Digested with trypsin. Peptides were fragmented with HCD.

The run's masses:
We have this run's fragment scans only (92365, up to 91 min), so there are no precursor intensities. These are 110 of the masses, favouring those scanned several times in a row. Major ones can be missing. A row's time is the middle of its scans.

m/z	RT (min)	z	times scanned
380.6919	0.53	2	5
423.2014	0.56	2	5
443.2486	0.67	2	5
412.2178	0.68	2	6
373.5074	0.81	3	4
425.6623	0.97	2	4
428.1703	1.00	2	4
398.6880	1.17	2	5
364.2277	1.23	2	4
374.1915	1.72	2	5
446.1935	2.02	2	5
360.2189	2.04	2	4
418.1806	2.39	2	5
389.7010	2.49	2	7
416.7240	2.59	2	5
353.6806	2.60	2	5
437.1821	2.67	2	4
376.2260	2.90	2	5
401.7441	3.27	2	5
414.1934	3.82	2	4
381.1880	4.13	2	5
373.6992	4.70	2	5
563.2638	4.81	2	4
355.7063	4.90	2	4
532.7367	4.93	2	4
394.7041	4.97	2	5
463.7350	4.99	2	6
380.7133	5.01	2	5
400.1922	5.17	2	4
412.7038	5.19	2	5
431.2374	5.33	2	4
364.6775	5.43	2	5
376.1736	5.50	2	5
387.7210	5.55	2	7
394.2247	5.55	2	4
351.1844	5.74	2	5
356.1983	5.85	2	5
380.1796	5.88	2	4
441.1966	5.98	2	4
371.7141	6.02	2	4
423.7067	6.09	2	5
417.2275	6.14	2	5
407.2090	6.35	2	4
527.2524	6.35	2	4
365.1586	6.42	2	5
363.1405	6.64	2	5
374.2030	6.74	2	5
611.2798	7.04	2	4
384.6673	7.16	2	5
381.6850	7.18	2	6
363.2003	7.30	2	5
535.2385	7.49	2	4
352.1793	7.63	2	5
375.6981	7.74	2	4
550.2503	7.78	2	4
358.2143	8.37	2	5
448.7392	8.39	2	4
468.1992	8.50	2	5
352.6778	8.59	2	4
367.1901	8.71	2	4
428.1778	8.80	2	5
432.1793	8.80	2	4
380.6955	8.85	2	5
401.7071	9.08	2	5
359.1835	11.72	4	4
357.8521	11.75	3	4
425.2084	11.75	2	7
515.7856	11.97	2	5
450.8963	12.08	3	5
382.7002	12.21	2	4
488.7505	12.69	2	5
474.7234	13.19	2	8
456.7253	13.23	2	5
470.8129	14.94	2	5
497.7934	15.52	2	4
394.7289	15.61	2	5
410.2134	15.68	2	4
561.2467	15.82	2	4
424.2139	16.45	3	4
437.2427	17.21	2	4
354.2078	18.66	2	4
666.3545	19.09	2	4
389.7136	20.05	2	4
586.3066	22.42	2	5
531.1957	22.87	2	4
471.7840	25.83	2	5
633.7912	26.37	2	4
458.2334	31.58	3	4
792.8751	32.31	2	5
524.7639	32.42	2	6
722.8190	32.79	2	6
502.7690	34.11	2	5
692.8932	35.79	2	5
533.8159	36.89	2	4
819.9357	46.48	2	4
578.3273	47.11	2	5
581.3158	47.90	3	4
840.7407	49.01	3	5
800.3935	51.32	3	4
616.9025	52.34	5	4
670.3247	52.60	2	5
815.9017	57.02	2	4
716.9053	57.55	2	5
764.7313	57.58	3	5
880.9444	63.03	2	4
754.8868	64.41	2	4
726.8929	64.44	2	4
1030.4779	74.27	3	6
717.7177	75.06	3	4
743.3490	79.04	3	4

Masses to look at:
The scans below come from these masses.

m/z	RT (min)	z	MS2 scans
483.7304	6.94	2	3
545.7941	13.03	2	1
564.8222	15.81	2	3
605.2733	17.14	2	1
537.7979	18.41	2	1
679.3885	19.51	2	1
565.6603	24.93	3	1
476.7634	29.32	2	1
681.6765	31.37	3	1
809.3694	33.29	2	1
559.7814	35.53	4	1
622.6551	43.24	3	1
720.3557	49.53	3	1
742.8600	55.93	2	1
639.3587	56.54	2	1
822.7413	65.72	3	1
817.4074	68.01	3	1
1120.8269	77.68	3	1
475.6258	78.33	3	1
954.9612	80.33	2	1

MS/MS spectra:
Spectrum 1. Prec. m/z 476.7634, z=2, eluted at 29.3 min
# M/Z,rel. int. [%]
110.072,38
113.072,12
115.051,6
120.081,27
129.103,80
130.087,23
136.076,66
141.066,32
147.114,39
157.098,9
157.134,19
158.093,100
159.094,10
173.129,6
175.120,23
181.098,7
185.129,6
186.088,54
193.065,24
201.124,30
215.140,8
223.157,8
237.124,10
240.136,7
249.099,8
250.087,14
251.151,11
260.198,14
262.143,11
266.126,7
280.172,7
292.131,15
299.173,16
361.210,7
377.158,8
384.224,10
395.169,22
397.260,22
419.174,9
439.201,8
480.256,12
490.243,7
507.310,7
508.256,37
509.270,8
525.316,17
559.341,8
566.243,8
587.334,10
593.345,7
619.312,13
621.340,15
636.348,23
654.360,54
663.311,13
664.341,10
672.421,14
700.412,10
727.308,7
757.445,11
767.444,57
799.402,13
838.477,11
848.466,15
Assigned peaks: 147.114 y1+, 260.198 y2+, 397.260 y3+, 525.316 y4+, 654.360 y5+, 767.444 y6+, 384.224 y6++, 838.477 y7+, 186.088 b2+, 299.173 b3+, 129.103 y1-H2O+, 130.087 y1-NH3+, 636.348 y5-H2O+, 158.093 a2+, 377.158 internal EQH-H2O, 395.169 internal EQH, 508.256 internal LEQH, 110.072 immonium H
ID: NALEQHIK
Assignment confidence: 99%

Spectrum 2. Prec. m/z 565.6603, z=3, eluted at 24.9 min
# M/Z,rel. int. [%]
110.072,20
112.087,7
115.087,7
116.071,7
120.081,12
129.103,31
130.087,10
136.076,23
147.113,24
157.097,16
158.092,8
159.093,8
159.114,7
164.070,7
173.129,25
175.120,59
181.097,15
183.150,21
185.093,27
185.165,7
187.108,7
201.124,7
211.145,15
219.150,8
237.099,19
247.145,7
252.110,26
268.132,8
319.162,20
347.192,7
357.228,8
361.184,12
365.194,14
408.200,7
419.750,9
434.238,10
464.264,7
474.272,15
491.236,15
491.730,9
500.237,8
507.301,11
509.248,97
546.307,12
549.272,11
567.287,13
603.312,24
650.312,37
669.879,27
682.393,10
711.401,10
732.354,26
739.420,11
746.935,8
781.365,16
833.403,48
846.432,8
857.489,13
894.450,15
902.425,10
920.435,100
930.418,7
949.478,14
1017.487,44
Assigned peaks: 175.120 y1+, 546.307 y5+, 857.489 y8+, 507.301 y9++, 669.879 y12++, 201.124 b2+, 357.228 b3+, 682.393 b6+, 419.750 b7++, 711.401 b13++, 158.092 y1-NH3+, 739.420 y13-NH3++, 173.129 a2+, 112.087 immonium R-NH3
ID: SIRPLDRPTINASVR
Assignment confidence: 99%
Another precursor seems to contribute: IPSTEEIADR (2+), giving 211.145 b2+, 361.184 y3+, 474.272 y4+, 603.312 y5+, 732.354 y6+, 833.403 y7+, 920.435 y8+, 1017.487 y9+

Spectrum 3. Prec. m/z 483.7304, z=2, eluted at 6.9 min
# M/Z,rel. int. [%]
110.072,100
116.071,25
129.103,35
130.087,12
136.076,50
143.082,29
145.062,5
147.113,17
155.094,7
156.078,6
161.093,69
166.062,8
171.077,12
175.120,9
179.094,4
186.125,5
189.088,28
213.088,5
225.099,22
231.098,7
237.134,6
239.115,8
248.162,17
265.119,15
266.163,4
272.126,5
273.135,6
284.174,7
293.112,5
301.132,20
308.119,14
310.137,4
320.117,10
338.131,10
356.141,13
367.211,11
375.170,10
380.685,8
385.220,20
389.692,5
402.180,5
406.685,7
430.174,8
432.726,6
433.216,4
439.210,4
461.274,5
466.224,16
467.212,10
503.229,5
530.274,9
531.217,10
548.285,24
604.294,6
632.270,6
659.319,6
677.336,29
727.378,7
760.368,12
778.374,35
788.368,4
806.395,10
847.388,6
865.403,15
Assigned peaks: 147.113 y1+, 248.162 y2+, 385.220 y3+, 548.285 y4+, 778.374 y6+, 389.692 y6++, 865.403 y7+, 189.088 b2+, 129.103 y1-H2O+, 130.087 y1-NH3+, 367.211 y3-H2O+, 530.274 y4-H2O+, 659.319 y5-H2O+, 760.368 y6-H2O+, 380.685 y6-H2O++, 171.077 b2-H2O+, 272.126 b3-H2O+, 161.093 a2+, 213.088 internal TE-H2O, 231.098 internal TE, 239.115 internal HT, 265.119 internal EY-CO, 273.135 internal YH-CO, 293.112 internal EY, 301.132 internal YH, 402.180 internal YHT, 430.174 internal EYH, 110.072 immonium H, 136.076 immonium Y
ID: TSTEYHTK
Assignment confidence: 99%

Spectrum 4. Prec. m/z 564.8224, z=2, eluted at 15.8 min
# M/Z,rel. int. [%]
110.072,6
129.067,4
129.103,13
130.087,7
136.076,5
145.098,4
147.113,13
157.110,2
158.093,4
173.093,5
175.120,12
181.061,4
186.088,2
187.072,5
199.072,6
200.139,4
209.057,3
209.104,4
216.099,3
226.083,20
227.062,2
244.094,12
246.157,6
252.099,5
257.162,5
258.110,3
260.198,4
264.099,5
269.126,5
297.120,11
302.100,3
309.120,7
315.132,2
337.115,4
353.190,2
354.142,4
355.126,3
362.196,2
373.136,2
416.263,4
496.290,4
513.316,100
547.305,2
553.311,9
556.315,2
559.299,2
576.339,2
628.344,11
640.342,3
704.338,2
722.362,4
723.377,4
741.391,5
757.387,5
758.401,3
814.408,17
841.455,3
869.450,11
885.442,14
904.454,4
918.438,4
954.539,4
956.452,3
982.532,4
Assigned peaks: 147.113 y1+, 260.198 y2+, 576.339 y5+, 553.311 b5+, 640.342 b6+, 741.391 b7+, 869.450 b8+, 982.532 b9+, 129.103 y1-H2O+, 130.087 y1-NH3+, 723.377 b7-H2O+, 362.196 b7-H2O++, 841.455 a8+, 954.539 a9+, 556.315 p-NH3++
ID: RAPIDSTQLK
Assignment confidence: 99%

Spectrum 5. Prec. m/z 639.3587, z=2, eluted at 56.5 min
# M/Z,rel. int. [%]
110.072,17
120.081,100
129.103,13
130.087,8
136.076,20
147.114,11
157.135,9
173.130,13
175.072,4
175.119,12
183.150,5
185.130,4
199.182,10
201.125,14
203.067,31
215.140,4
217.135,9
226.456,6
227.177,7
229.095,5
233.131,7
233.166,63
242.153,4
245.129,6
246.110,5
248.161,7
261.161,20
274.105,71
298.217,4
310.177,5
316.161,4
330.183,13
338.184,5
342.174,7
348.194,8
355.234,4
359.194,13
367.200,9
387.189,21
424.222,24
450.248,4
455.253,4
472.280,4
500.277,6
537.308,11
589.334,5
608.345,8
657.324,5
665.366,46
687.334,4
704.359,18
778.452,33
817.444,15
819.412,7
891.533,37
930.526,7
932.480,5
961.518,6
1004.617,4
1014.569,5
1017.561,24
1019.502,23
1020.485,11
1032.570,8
Assigned peaks: 147.114 y1+, 310.177 y2+, 367.200 y3+, 424.222 y4+, 537.308 y5+, 608.345 y6+, 665.366 y7+, 778.452 y8+, 891.533 y9+, 1004.617 y10+, 203.067 b2+, 274.105 b3+, 387.189 b4+, 500.277 b5+, 129.103 y1-H2O+, 130.087 y1-NH3+, 175.072 a2+, 246.110 a3+, 359.194 a4+, 472.280 a5+, 242.153 internal LGA, 298.217 internal AIL, 355.234 internal LLGA, 136.076 immonium Y
ID: SDAILLGAIGGYK
Assignment confidence: 99%

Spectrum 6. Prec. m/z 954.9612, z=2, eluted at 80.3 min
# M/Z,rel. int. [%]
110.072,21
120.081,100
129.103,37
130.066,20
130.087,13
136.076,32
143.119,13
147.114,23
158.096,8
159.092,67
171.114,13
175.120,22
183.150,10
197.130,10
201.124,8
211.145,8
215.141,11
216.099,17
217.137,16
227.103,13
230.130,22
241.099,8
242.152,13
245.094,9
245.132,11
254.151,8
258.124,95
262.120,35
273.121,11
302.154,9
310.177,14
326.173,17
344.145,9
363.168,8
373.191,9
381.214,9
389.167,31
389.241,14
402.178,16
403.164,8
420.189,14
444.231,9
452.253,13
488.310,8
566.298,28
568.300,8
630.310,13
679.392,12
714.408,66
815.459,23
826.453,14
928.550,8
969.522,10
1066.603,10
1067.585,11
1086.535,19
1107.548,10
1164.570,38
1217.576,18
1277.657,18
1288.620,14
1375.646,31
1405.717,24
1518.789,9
Assigned peaks: 147.114 y1+, 310.177 y2+, 381.214 y3+, 452.253 y4+, 566.298 y5+, 826.453 y7+, 1086.535 y9+, 1217.576 y10+, 1288.620 y11+, 1375.646 y12+, 262.120 b2+, 363.168 b3+, 420.189 b4+, 129.103 y1-H2O+, 130.087 y1-NH3+, 245.094 b2-NH3+, 402.178 b4-H2O+, 403.164 b4-NH3+, 273.121 internal NTG, 120.081 immonium F, 136.076 immonium Y
ID: FNTGISAMMEFINAAYK with an M+1 precursor
Assignment confidence: 99%

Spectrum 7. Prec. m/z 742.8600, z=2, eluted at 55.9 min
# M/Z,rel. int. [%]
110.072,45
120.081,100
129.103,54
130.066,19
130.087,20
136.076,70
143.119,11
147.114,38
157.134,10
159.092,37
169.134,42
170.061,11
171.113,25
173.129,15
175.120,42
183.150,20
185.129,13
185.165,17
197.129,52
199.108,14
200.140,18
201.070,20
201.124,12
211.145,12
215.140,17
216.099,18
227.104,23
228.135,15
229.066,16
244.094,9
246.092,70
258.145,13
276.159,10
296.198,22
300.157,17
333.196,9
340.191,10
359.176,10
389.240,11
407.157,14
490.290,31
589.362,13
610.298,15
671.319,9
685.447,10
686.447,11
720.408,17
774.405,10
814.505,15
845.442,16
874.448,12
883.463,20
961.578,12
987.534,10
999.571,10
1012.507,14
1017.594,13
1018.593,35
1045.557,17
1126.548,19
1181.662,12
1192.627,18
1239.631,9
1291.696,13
Assigned peaks: 147.114 y1+, 276.159 y2+, 389.240 y3+, 490.290 y4+, 589.362 y5+, 720.408 y6+, 883.463 y7+, 1012.507 y8+, 1126.548 y9+, 1239.631 y10+, 246.092 b2+, 359.176 b3+, 129.103 y1-H2O+, 130.087 y1-NH3+, 258.145 y2-H2O+, 229.066 b2-NH3+, 407.157 internal NEY, 136.076 immonium Y
ID: MNLNEYMVTLEK
Assignment confidence: 99%

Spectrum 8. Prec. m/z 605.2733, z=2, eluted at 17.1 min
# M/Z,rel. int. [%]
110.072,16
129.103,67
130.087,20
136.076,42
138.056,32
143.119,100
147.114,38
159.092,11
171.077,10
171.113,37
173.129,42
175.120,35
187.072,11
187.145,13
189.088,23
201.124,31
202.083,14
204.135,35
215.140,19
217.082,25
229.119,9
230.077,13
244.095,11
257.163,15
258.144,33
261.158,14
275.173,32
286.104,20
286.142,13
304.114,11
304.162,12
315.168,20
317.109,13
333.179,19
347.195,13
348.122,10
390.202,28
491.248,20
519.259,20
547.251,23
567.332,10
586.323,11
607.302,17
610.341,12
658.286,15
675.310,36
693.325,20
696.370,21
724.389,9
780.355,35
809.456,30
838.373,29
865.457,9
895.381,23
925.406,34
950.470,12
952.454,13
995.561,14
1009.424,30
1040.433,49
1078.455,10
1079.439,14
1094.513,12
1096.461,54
Assigned peaks: 147.114 y1+, 204.135 y2+, 333.179 y3+, 519.259 y4+, 693.325 y6+, 780.355 y7+, 895.381 y8+, 1009.424 y9+, 1096.461 y10+, 201.124 b2+, 315.168 b3+, 129.103 y1-H2O+, 130.087 y1-NH3+, 675.310 y6-H2O+, 1078.455 y10-H2O+, 1079.439 y10-NH3+, 173.129 a2+, 317.109 internal SND, 159.092 immonium W
ID: ISNDSSSWEGK
Assignment confidence: 99%

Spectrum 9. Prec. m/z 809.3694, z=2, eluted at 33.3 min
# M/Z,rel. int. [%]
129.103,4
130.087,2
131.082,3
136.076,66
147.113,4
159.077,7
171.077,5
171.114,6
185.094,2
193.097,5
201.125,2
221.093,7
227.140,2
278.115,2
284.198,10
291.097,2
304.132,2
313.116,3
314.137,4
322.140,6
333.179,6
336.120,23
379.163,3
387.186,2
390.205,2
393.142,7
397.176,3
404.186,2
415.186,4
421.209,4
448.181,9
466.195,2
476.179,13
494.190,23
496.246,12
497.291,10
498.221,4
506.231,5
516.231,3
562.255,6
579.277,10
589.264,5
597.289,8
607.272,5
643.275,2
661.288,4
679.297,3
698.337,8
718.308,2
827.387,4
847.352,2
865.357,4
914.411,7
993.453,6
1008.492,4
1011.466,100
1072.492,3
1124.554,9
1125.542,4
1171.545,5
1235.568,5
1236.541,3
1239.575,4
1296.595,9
Assigned peaks: no ion series assigned
ID: unknown

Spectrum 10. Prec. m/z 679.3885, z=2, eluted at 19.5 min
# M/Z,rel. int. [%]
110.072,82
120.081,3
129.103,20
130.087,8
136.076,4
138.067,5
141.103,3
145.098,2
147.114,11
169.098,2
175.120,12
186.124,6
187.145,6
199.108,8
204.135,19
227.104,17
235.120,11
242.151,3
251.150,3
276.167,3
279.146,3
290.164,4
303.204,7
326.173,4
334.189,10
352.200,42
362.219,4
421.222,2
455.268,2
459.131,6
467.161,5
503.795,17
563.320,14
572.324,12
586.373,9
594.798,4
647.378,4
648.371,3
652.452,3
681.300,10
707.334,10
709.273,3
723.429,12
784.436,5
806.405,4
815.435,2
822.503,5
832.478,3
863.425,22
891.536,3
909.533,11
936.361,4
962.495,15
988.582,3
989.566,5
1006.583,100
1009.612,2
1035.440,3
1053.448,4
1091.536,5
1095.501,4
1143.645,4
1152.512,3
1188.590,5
Assigned peaks: 175.120 y1+, 586.373 y6+, 723.429 y7+, 362.219 y7++, 822.503 y8+, 909.533 y9+, 455.268 y9++, 1006.583 y10+, 503.795 y10++, 1143.645 y11+, 572.324 y11++, 352.200 b3+, 988.582 y10-H2O+, 989.566 y10-NH3+, 563.320 y11-H2O++, 334.189 b3-H2O+, 187.145 a2+, 235.120 internal HP, 251.150 internal LH, 421.222 internal HPSV, 110.072 immonium H
ID: TLHPSVHGGILAR
Assignment confidence: 99%

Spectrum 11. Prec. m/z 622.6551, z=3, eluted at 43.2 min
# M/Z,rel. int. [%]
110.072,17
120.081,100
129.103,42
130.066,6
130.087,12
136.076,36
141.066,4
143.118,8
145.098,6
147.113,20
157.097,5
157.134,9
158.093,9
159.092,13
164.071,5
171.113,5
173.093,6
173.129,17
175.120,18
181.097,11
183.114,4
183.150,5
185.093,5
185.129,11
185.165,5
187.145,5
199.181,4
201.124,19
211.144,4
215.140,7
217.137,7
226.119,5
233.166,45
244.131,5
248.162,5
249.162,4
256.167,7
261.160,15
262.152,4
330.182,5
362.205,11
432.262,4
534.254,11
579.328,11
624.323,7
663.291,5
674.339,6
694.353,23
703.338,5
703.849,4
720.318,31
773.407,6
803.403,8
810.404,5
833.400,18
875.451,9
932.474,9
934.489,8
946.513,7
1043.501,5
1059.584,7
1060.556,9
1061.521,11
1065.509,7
Assigned peaks: 147.113 y1+, 248.162 y2+, 362.205 y3+, 534.254 y5+, 663.291 y6+, 720.318 y7+, 833.400 y8+, 932.474 y9+, 1061.521 y10+, 703.338 y13++, 803.403 y15++, 261.160 b2+, 934.489 b8+, 129.103 y1-H2O+, 130.087 y1-NH3+, 173.093 y3-NH3++, 1043.501 y10-H2O+, 330.182 b3-H2O+, 233.166 a2+, 143.118 internal LG-CO, 171.113 internal LG, 173.129 internal LS-CO, 183.114 internal LS-H2O, 187.145 internal LT-CO, 201.124 internal LS, 215.140 internal LT, 244.131 internal DK, 120.081 immonium F
ID: FLSLTDKEVLGEGDNTK
Assignment confidence: 99%

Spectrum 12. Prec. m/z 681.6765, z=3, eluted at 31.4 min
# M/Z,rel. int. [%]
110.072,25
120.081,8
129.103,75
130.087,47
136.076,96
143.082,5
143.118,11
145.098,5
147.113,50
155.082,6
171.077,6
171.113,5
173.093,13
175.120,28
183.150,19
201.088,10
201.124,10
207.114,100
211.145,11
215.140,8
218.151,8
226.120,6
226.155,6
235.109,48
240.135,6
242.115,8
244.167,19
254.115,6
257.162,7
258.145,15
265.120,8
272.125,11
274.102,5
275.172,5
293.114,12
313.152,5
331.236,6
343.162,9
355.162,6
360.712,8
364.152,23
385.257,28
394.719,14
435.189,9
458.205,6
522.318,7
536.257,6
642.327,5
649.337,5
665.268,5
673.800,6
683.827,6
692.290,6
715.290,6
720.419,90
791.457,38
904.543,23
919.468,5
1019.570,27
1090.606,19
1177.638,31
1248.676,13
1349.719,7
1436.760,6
Assigned peaks: 175.120 y1+, 385.257 y3+, 522.318 y4+, 720.419 y6+, 360.712 y6++, 791.457 y7+, 904.543 y8+, 1019.570 y9+, 1436.760 y14+, 235.109 b2+, 364.152 b3+, 435.189 b4+, 207.114 a2+, 143.082 internal AA, 145.098 internal AT-CO, 155.082 internal AT-H2O, 173.093 internal AT, 183.150 internal PI-CO, 201.088 internal EA, 211.145 internal PI, 254.115 internal EAA-H2O, 265.120 internal YE-CO, 272.125 internal EAA, 293.114 internal YE, 110.072 immonium H, 136.076 immonium Y
ID: AYEAATATASSDLAPTHPIR
Assignment confidence: 98%

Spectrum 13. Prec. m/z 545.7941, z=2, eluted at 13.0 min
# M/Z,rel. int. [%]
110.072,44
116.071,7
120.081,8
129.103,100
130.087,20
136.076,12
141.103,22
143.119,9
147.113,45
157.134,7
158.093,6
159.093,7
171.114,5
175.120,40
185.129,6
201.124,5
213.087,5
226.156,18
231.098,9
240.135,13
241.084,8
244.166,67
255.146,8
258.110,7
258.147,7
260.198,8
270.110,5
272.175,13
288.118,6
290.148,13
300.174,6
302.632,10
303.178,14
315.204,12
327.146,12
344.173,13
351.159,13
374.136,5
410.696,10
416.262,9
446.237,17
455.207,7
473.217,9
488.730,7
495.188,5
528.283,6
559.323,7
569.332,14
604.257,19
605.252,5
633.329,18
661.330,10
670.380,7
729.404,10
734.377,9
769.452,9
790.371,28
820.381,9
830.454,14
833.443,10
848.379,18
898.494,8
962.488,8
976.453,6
Assigned peaks: 147.113 y1+, 260.198 y2+, 633.329 y5+, 734.377 y6+, 833.443 y7+, 962.488 y8+, 258.147 b2+, 129.103 y1-H2O+, 130.087 y1-NH3+, 569.332 y5-CH4SO+, 670.380 y6-CH4SO+, 769.452 y7-CH4SO+, 898.494 y8-CH4SO+, 240.135 b2-H2O+
ID: KEVTPEM[+15.9949]LK
Assignment confidence: 99%
Another precursor seems to contribute: EETGQQLGAR (2+), giving 175.120 y1+, 303.178 y3+, 416.262 y4+, 729.404 y7+, 830.454 y8+

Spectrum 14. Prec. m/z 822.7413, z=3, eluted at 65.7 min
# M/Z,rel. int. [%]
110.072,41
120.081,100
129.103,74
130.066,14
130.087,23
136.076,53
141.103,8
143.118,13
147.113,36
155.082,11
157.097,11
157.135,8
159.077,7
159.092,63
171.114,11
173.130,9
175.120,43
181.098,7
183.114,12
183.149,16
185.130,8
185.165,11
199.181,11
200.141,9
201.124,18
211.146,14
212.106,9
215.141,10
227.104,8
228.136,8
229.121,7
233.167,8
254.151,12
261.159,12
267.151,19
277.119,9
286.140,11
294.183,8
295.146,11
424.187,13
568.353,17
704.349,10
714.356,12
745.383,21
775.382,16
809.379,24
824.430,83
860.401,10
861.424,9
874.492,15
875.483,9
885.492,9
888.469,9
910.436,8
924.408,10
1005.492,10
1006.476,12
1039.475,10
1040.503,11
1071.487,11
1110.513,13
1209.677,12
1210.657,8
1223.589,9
Assigned peaks: 175.120 y1+, 809.379 y6+, 924.408 y7+, 1071.487 y8+, 885.492 b8+, 1209.677 b12+, 745.383 y6-CH4SO+, 212.106 internal PGG, 228.136 internal GGL, 120.081 immonium F, 136.076 immonium Y, 159.092 immonium W
ID: KPKPDVGYPGGLWFDPFM[+15.9949]WGR
Assignment confidence: 90%

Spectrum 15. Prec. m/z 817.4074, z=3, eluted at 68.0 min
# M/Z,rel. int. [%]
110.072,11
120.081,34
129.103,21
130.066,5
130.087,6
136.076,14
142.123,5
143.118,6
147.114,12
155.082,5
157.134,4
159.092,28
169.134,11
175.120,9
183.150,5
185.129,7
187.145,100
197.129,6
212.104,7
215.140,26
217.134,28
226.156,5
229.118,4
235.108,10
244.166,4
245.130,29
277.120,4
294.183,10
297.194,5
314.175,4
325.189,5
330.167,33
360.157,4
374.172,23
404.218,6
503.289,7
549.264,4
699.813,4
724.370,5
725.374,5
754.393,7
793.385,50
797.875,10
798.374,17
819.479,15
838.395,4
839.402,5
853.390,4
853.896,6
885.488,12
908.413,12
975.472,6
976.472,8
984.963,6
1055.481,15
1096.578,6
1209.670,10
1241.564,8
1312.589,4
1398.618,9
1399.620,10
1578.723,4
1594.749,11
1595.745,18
Compared with scan 14, the neutral mass is about 16.00 Da lighter. The peaks in common include scan 14's b8+, b12+ and y1+. Shifted by that mass: that scan's y6+ to 793.385, y7+ to 908.413, y8+ to 1055.481.
Assigned peaks: 175.120 y1+, 549.264 y4+, 793.385 y6+, 908.413 y7+, 1055.481 y8+, 1241.564 y9+, 226.156 b2+, 885.488 b8+, 1096.578 b11+, 1209.670 b12+, 212.104 internal PGG, 325.189 internal PGGL, 360.157 internal FDP, 120.081 immonium F, 136.076 immonium Y, 159.092 immonium W
ID: KPKPDVGYPGGLWFDPFMWGR
Assignment confidence: 90%

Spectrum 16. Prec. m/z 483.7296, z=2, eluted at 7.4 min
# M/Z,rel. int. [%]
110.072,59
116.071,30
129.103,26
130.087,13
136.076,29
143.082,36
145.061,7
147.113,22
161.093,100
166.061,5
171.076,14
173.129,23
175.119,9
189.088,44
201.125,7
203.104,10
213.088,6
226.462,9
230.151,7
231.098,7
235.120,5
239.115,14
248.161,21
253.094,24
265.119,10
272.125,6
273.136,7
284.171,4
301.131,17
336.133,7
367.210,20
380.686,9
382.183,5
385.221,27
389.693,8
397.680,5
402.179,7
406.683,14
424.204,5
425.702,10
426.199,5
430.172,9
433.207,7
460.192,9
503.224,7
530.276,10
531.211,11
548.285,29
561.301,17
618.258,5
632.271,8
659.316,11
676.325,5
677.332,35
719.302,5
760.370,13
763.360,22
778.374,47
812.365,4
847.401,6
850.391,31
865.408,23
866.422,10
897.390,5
The same precursor as scan 3. Shared peaks include scan 3's b2+, y1+, y2+, y3+, y4+, y6+, y6++ and y7+.
Assigned peaks: 147.113 y1+, 248.161 y2+, 385.221 y3+, 548.285 y4+, 677.332 y5+, 778.374 y6+, 389.693 y6++, 865.408 y7+, 433.207 y7++, 189.088 b2+, 719.302 b6+, 129.103 y1-H2O+, 130.087 y1-NH3+, 230.151 y2-H2O+, 367.210 y3-H2O+, 530.276 y4-H2O+, 659.316 y5-H2O+, 760.370 y6-H2O+, 380.686 y6-H2O++, 847.401 y7-H2O+, 424.204 y7-H2O++, 171.076 b2-H2O+, 272.125 b3-H2O+, 161.093 a2+, 203.104 internal TE-CO, 213.088 internal TE-H2O, 231.098 internal TE, 239.115 internal HT, 273.136 internal YH-CO, 301.131 internal YH, 402.179 internal YHT, 430.172 internal EYH, 110.072 immonium H, 136.076 immonium Y
ID: TSTEYHTK
Assignment confidence: 99%

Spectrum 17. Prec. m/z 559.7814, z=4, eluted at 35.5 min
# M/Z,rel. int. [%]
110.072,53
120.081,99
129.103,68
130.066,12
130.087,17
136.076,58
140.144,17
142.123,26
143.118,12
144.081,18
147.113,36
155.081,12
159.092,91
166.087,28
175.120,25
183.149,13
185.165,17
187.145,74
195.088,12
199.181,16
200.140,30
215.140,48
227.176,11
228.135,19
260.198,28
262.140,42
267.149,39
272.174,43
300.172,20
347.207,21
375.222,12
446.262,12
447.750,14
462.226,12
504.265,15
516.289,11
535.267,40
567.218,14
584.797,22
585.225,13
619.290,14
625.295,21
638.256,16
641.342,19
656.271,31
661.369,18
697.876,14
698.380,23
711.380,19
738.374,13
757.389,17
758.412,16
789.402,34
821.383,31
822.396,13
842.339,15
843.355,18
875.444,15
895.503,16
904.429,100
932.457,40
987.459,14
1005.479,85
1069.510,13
Assigned peaks: 175.120 y1+, 347.207 y3+, 462.226 y4+, 625.295 y5+, 738.374 y6+, 875.444 y7+, 932.457 y8+, 1069.510 y9+, 535.267 y9++, 584.797 y10++, 641.342 y11++, 697.876 y12++, 585.225 b6+, 656.271 b7+, 842.339 b8+, 567.218 b6-H2O+, 638.256 b7-H2O+, 110.072 immonium H, 136.076 immonium Y, 159.092 immonium W
ID: HSSADSAWIIVHGHIYDATR
Assignment confidence: 90%

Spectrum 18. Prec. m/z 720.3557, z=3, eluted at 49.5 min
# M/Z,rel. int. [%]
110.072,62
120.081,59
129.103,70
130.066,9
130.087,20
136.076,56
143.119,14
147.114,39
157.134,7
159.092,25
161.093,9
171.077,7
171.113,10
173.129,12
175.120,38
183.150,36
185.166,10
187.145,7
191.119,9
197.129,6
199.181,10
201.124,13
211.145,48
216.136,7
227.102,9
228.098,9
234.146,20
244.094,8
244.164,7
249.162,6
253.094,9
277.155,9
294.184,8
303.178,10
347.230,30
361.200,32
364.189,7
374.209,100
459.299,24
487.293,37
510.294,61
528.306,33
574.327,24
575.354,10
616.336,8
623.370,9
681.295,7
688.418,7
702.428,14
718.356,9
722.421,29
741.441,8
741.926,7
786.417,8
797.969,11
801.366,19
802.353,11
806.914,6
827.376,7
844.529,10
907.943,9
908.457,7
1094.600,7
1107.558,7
Assigned peaks: 175.120 y1+, 1094.600 y10+, 616.336 y11++, 806.914 y14++, 907.943 y16++, 171.077 b2-H2O+, 228.098 b3-H2O+, 161.093 a2+, 110.072 immonium H, 120.081 immonium F, 136.076 immonium Y
ID: TSGVSDYFAHDELHALAIGR
Assignment confidence: 90%

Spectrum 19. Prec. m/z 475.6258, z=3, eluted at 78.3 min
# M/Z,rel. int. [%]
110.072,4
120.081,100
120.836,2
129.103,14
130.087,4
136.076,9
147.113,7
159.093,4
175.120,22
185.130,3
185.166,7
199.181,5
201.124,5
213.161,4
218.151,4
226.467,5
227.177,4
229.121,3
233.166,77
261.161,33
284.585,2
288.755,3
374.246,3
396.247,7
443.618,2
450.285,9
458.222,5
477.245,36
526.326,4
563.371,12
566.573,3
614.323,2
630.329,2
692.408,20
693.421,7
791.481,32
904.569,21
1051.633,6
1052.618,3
Assigned peaks: 175.120 y1+, 450.285 y3+, 563.371 y4+, 692.408 y5+, 791.481 y6+, 396.247 y6++, 904.569 y7+, 1051.633 y8+, 526.326 y8++, 261.161 b2+, 374.246 b3+, 233.166 a2+, 185.166 internal IV-CO, 199.181 internal IL-CO, 201.124 internal VE-CO, 213.161 internal IV, 227.177 internal IL, 229.121 internal VE, 120.081 immonium F
ID: FILFIVEIFKR
Assignment confidence: 99%

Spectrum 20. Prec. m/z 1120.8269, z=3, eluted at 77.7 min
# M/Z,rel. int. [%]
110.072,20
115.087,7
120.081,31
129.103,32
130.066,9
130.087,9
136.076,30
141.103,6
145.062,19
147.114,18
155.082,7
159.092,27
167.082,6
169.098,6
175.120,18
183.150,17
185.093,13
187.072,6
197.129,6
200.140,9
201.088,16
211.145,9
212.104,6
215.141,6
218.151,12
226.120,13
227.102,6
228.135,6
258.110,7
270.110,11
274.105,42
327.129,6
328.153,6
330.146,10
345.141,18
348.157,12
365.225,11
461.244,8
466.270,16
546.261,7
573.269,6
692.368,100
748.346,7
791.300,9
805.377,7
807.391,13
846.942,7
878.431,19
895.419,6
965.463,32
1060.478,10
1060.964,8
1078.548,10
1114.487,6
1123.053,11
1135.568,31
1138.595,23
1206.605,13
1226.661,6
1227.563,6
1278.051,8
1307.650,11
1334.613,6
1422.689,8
Assigned peaks: no ion series assigned
ID: unknown

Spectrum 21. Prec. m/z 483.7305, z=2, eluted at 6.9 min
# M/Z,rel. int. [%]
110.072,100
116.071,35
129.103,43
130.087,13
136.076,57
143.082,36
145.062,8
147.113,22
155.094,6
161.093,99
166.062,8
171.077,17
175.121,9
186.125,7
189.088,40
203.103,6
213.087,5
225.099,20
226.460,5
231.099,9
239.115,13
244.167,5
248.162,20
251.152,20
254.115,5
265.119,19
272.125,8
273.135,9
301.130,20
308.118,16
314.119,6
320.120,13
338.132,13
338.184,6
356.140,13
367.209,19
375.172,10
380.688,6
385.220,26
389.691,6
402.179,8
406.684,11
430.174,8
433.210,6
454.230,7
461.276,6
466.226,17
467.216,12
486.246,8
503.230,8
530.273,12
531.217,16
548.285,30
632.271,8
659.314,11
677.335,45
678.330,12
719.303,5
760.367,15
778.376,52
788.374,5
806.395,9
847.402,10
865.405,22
The same precursor as scan 3 and at about the same time. Shared peaks include that scan's b2+, y1+, y2+, y3+, y4+, y6+, y6++ and y7+.
Assigned peaks: 147.113 y1+, 248.162 y2+, 385.220 y3+, 548.285 y4+, 778.376 y6+, 389.691 y6++, 865.405 y7+, 433.210 y7++, 189.088 b2+, 719.303 b6+, 129.103 y1-H2O+, 130.087 y1-NH3+, 367.209 y3-H2O+, 530.273 y4-H2O+, 659.314 y5-H2O+, 760.367 y6-H2O+, 380.688 y6-H2O++, 847.402 y7-H2O+, 171.077 b2-H2O+, 272.125 b3-H2O+, 161.093 a2+, 203.103 internal TE-CO, 213.087 internal TE-H2O, 231.099 internal TE, 239.115 internal HT, 273.135 internal YH-CO, 301.130 internal YH, 402.179 internal YHT, 430.174 internal EYH, 110.072 immonium H, 136.076 immonium Y
ID: TSTEYHTK
Assignment confidence: 98%

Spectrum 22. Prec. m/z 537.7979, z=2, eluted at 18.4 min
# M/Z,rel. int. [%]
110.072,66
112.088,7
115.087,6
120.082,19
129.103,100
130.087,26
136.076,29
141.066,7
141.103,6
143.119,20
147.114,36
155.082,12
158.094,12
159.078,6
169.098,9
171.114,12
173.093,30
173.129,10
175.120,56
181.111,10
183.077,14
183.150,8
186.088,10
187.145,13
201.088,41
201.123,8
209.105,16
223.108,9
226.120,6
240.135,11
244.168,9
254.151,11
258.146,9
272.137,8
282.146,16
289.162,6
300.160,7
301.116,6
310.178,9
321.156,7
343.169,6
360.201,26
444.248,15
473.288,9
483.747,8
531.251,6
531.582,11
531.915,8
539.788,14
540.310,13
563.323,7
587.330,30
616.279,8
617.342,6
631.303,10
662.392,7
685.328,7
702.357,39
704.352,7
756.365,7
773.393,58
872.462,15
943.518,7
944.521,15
Against scan 13, this peptide measures about 15.99 Da lighter. The peaks in common include that scan's b2+ and y1+. Moved by the same mass: scan 13's y5+ to 617.342.
Assigned peaks: 147.114 y1+, 617.342 y5+, 258.146 b2+, 129.103 y1-H2O+, 130.087 y1-NH3+, 300.160 y5-H2O++, 240.135 b2-H2O+
ID: KEVTPEMLK
Assignment confidence: 90%

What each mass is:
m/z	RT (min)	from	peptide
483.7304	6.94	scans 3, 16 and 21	TSTEYHTK
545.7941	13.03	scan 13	KEVTPEM[+15.9949]LK
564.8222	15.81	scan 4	RAPIDSTQLK
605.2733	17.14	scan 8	ISNDSSSWEGK
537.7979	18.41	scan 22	KEVTPEMLK
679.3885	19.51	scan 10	TLHPSVHGGILAR
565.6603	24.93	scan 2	SIRPLDRPTINASVR
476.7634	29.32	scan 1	NALEQHIK
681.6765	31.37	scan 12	AYEAATATASSDLAPTHPIR
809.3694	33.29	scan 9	unassigned
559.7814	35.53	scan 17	HSSADSAWIIVHGHIYDATR
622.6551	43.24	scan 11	FLSLTDKEVLGEGDNTK
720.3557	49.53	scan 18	TSGVSDYFAHDELHALAIGR
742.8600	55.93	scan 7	MNLNEYMVTLEK
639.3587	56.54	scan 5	SDAILLGAIGGYK
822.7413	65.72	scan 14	KPKPDVGYPGGLWFDPFM[+15.9949]WGR
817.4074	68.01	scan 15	KPKPDVGYPGGLWFDPFMWGR
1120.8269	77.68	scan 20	unassigned
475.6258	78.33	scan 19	FILFIVEIFKR
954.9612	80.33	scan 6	FNTGISAMMEFINAAYK with an M+1 precursor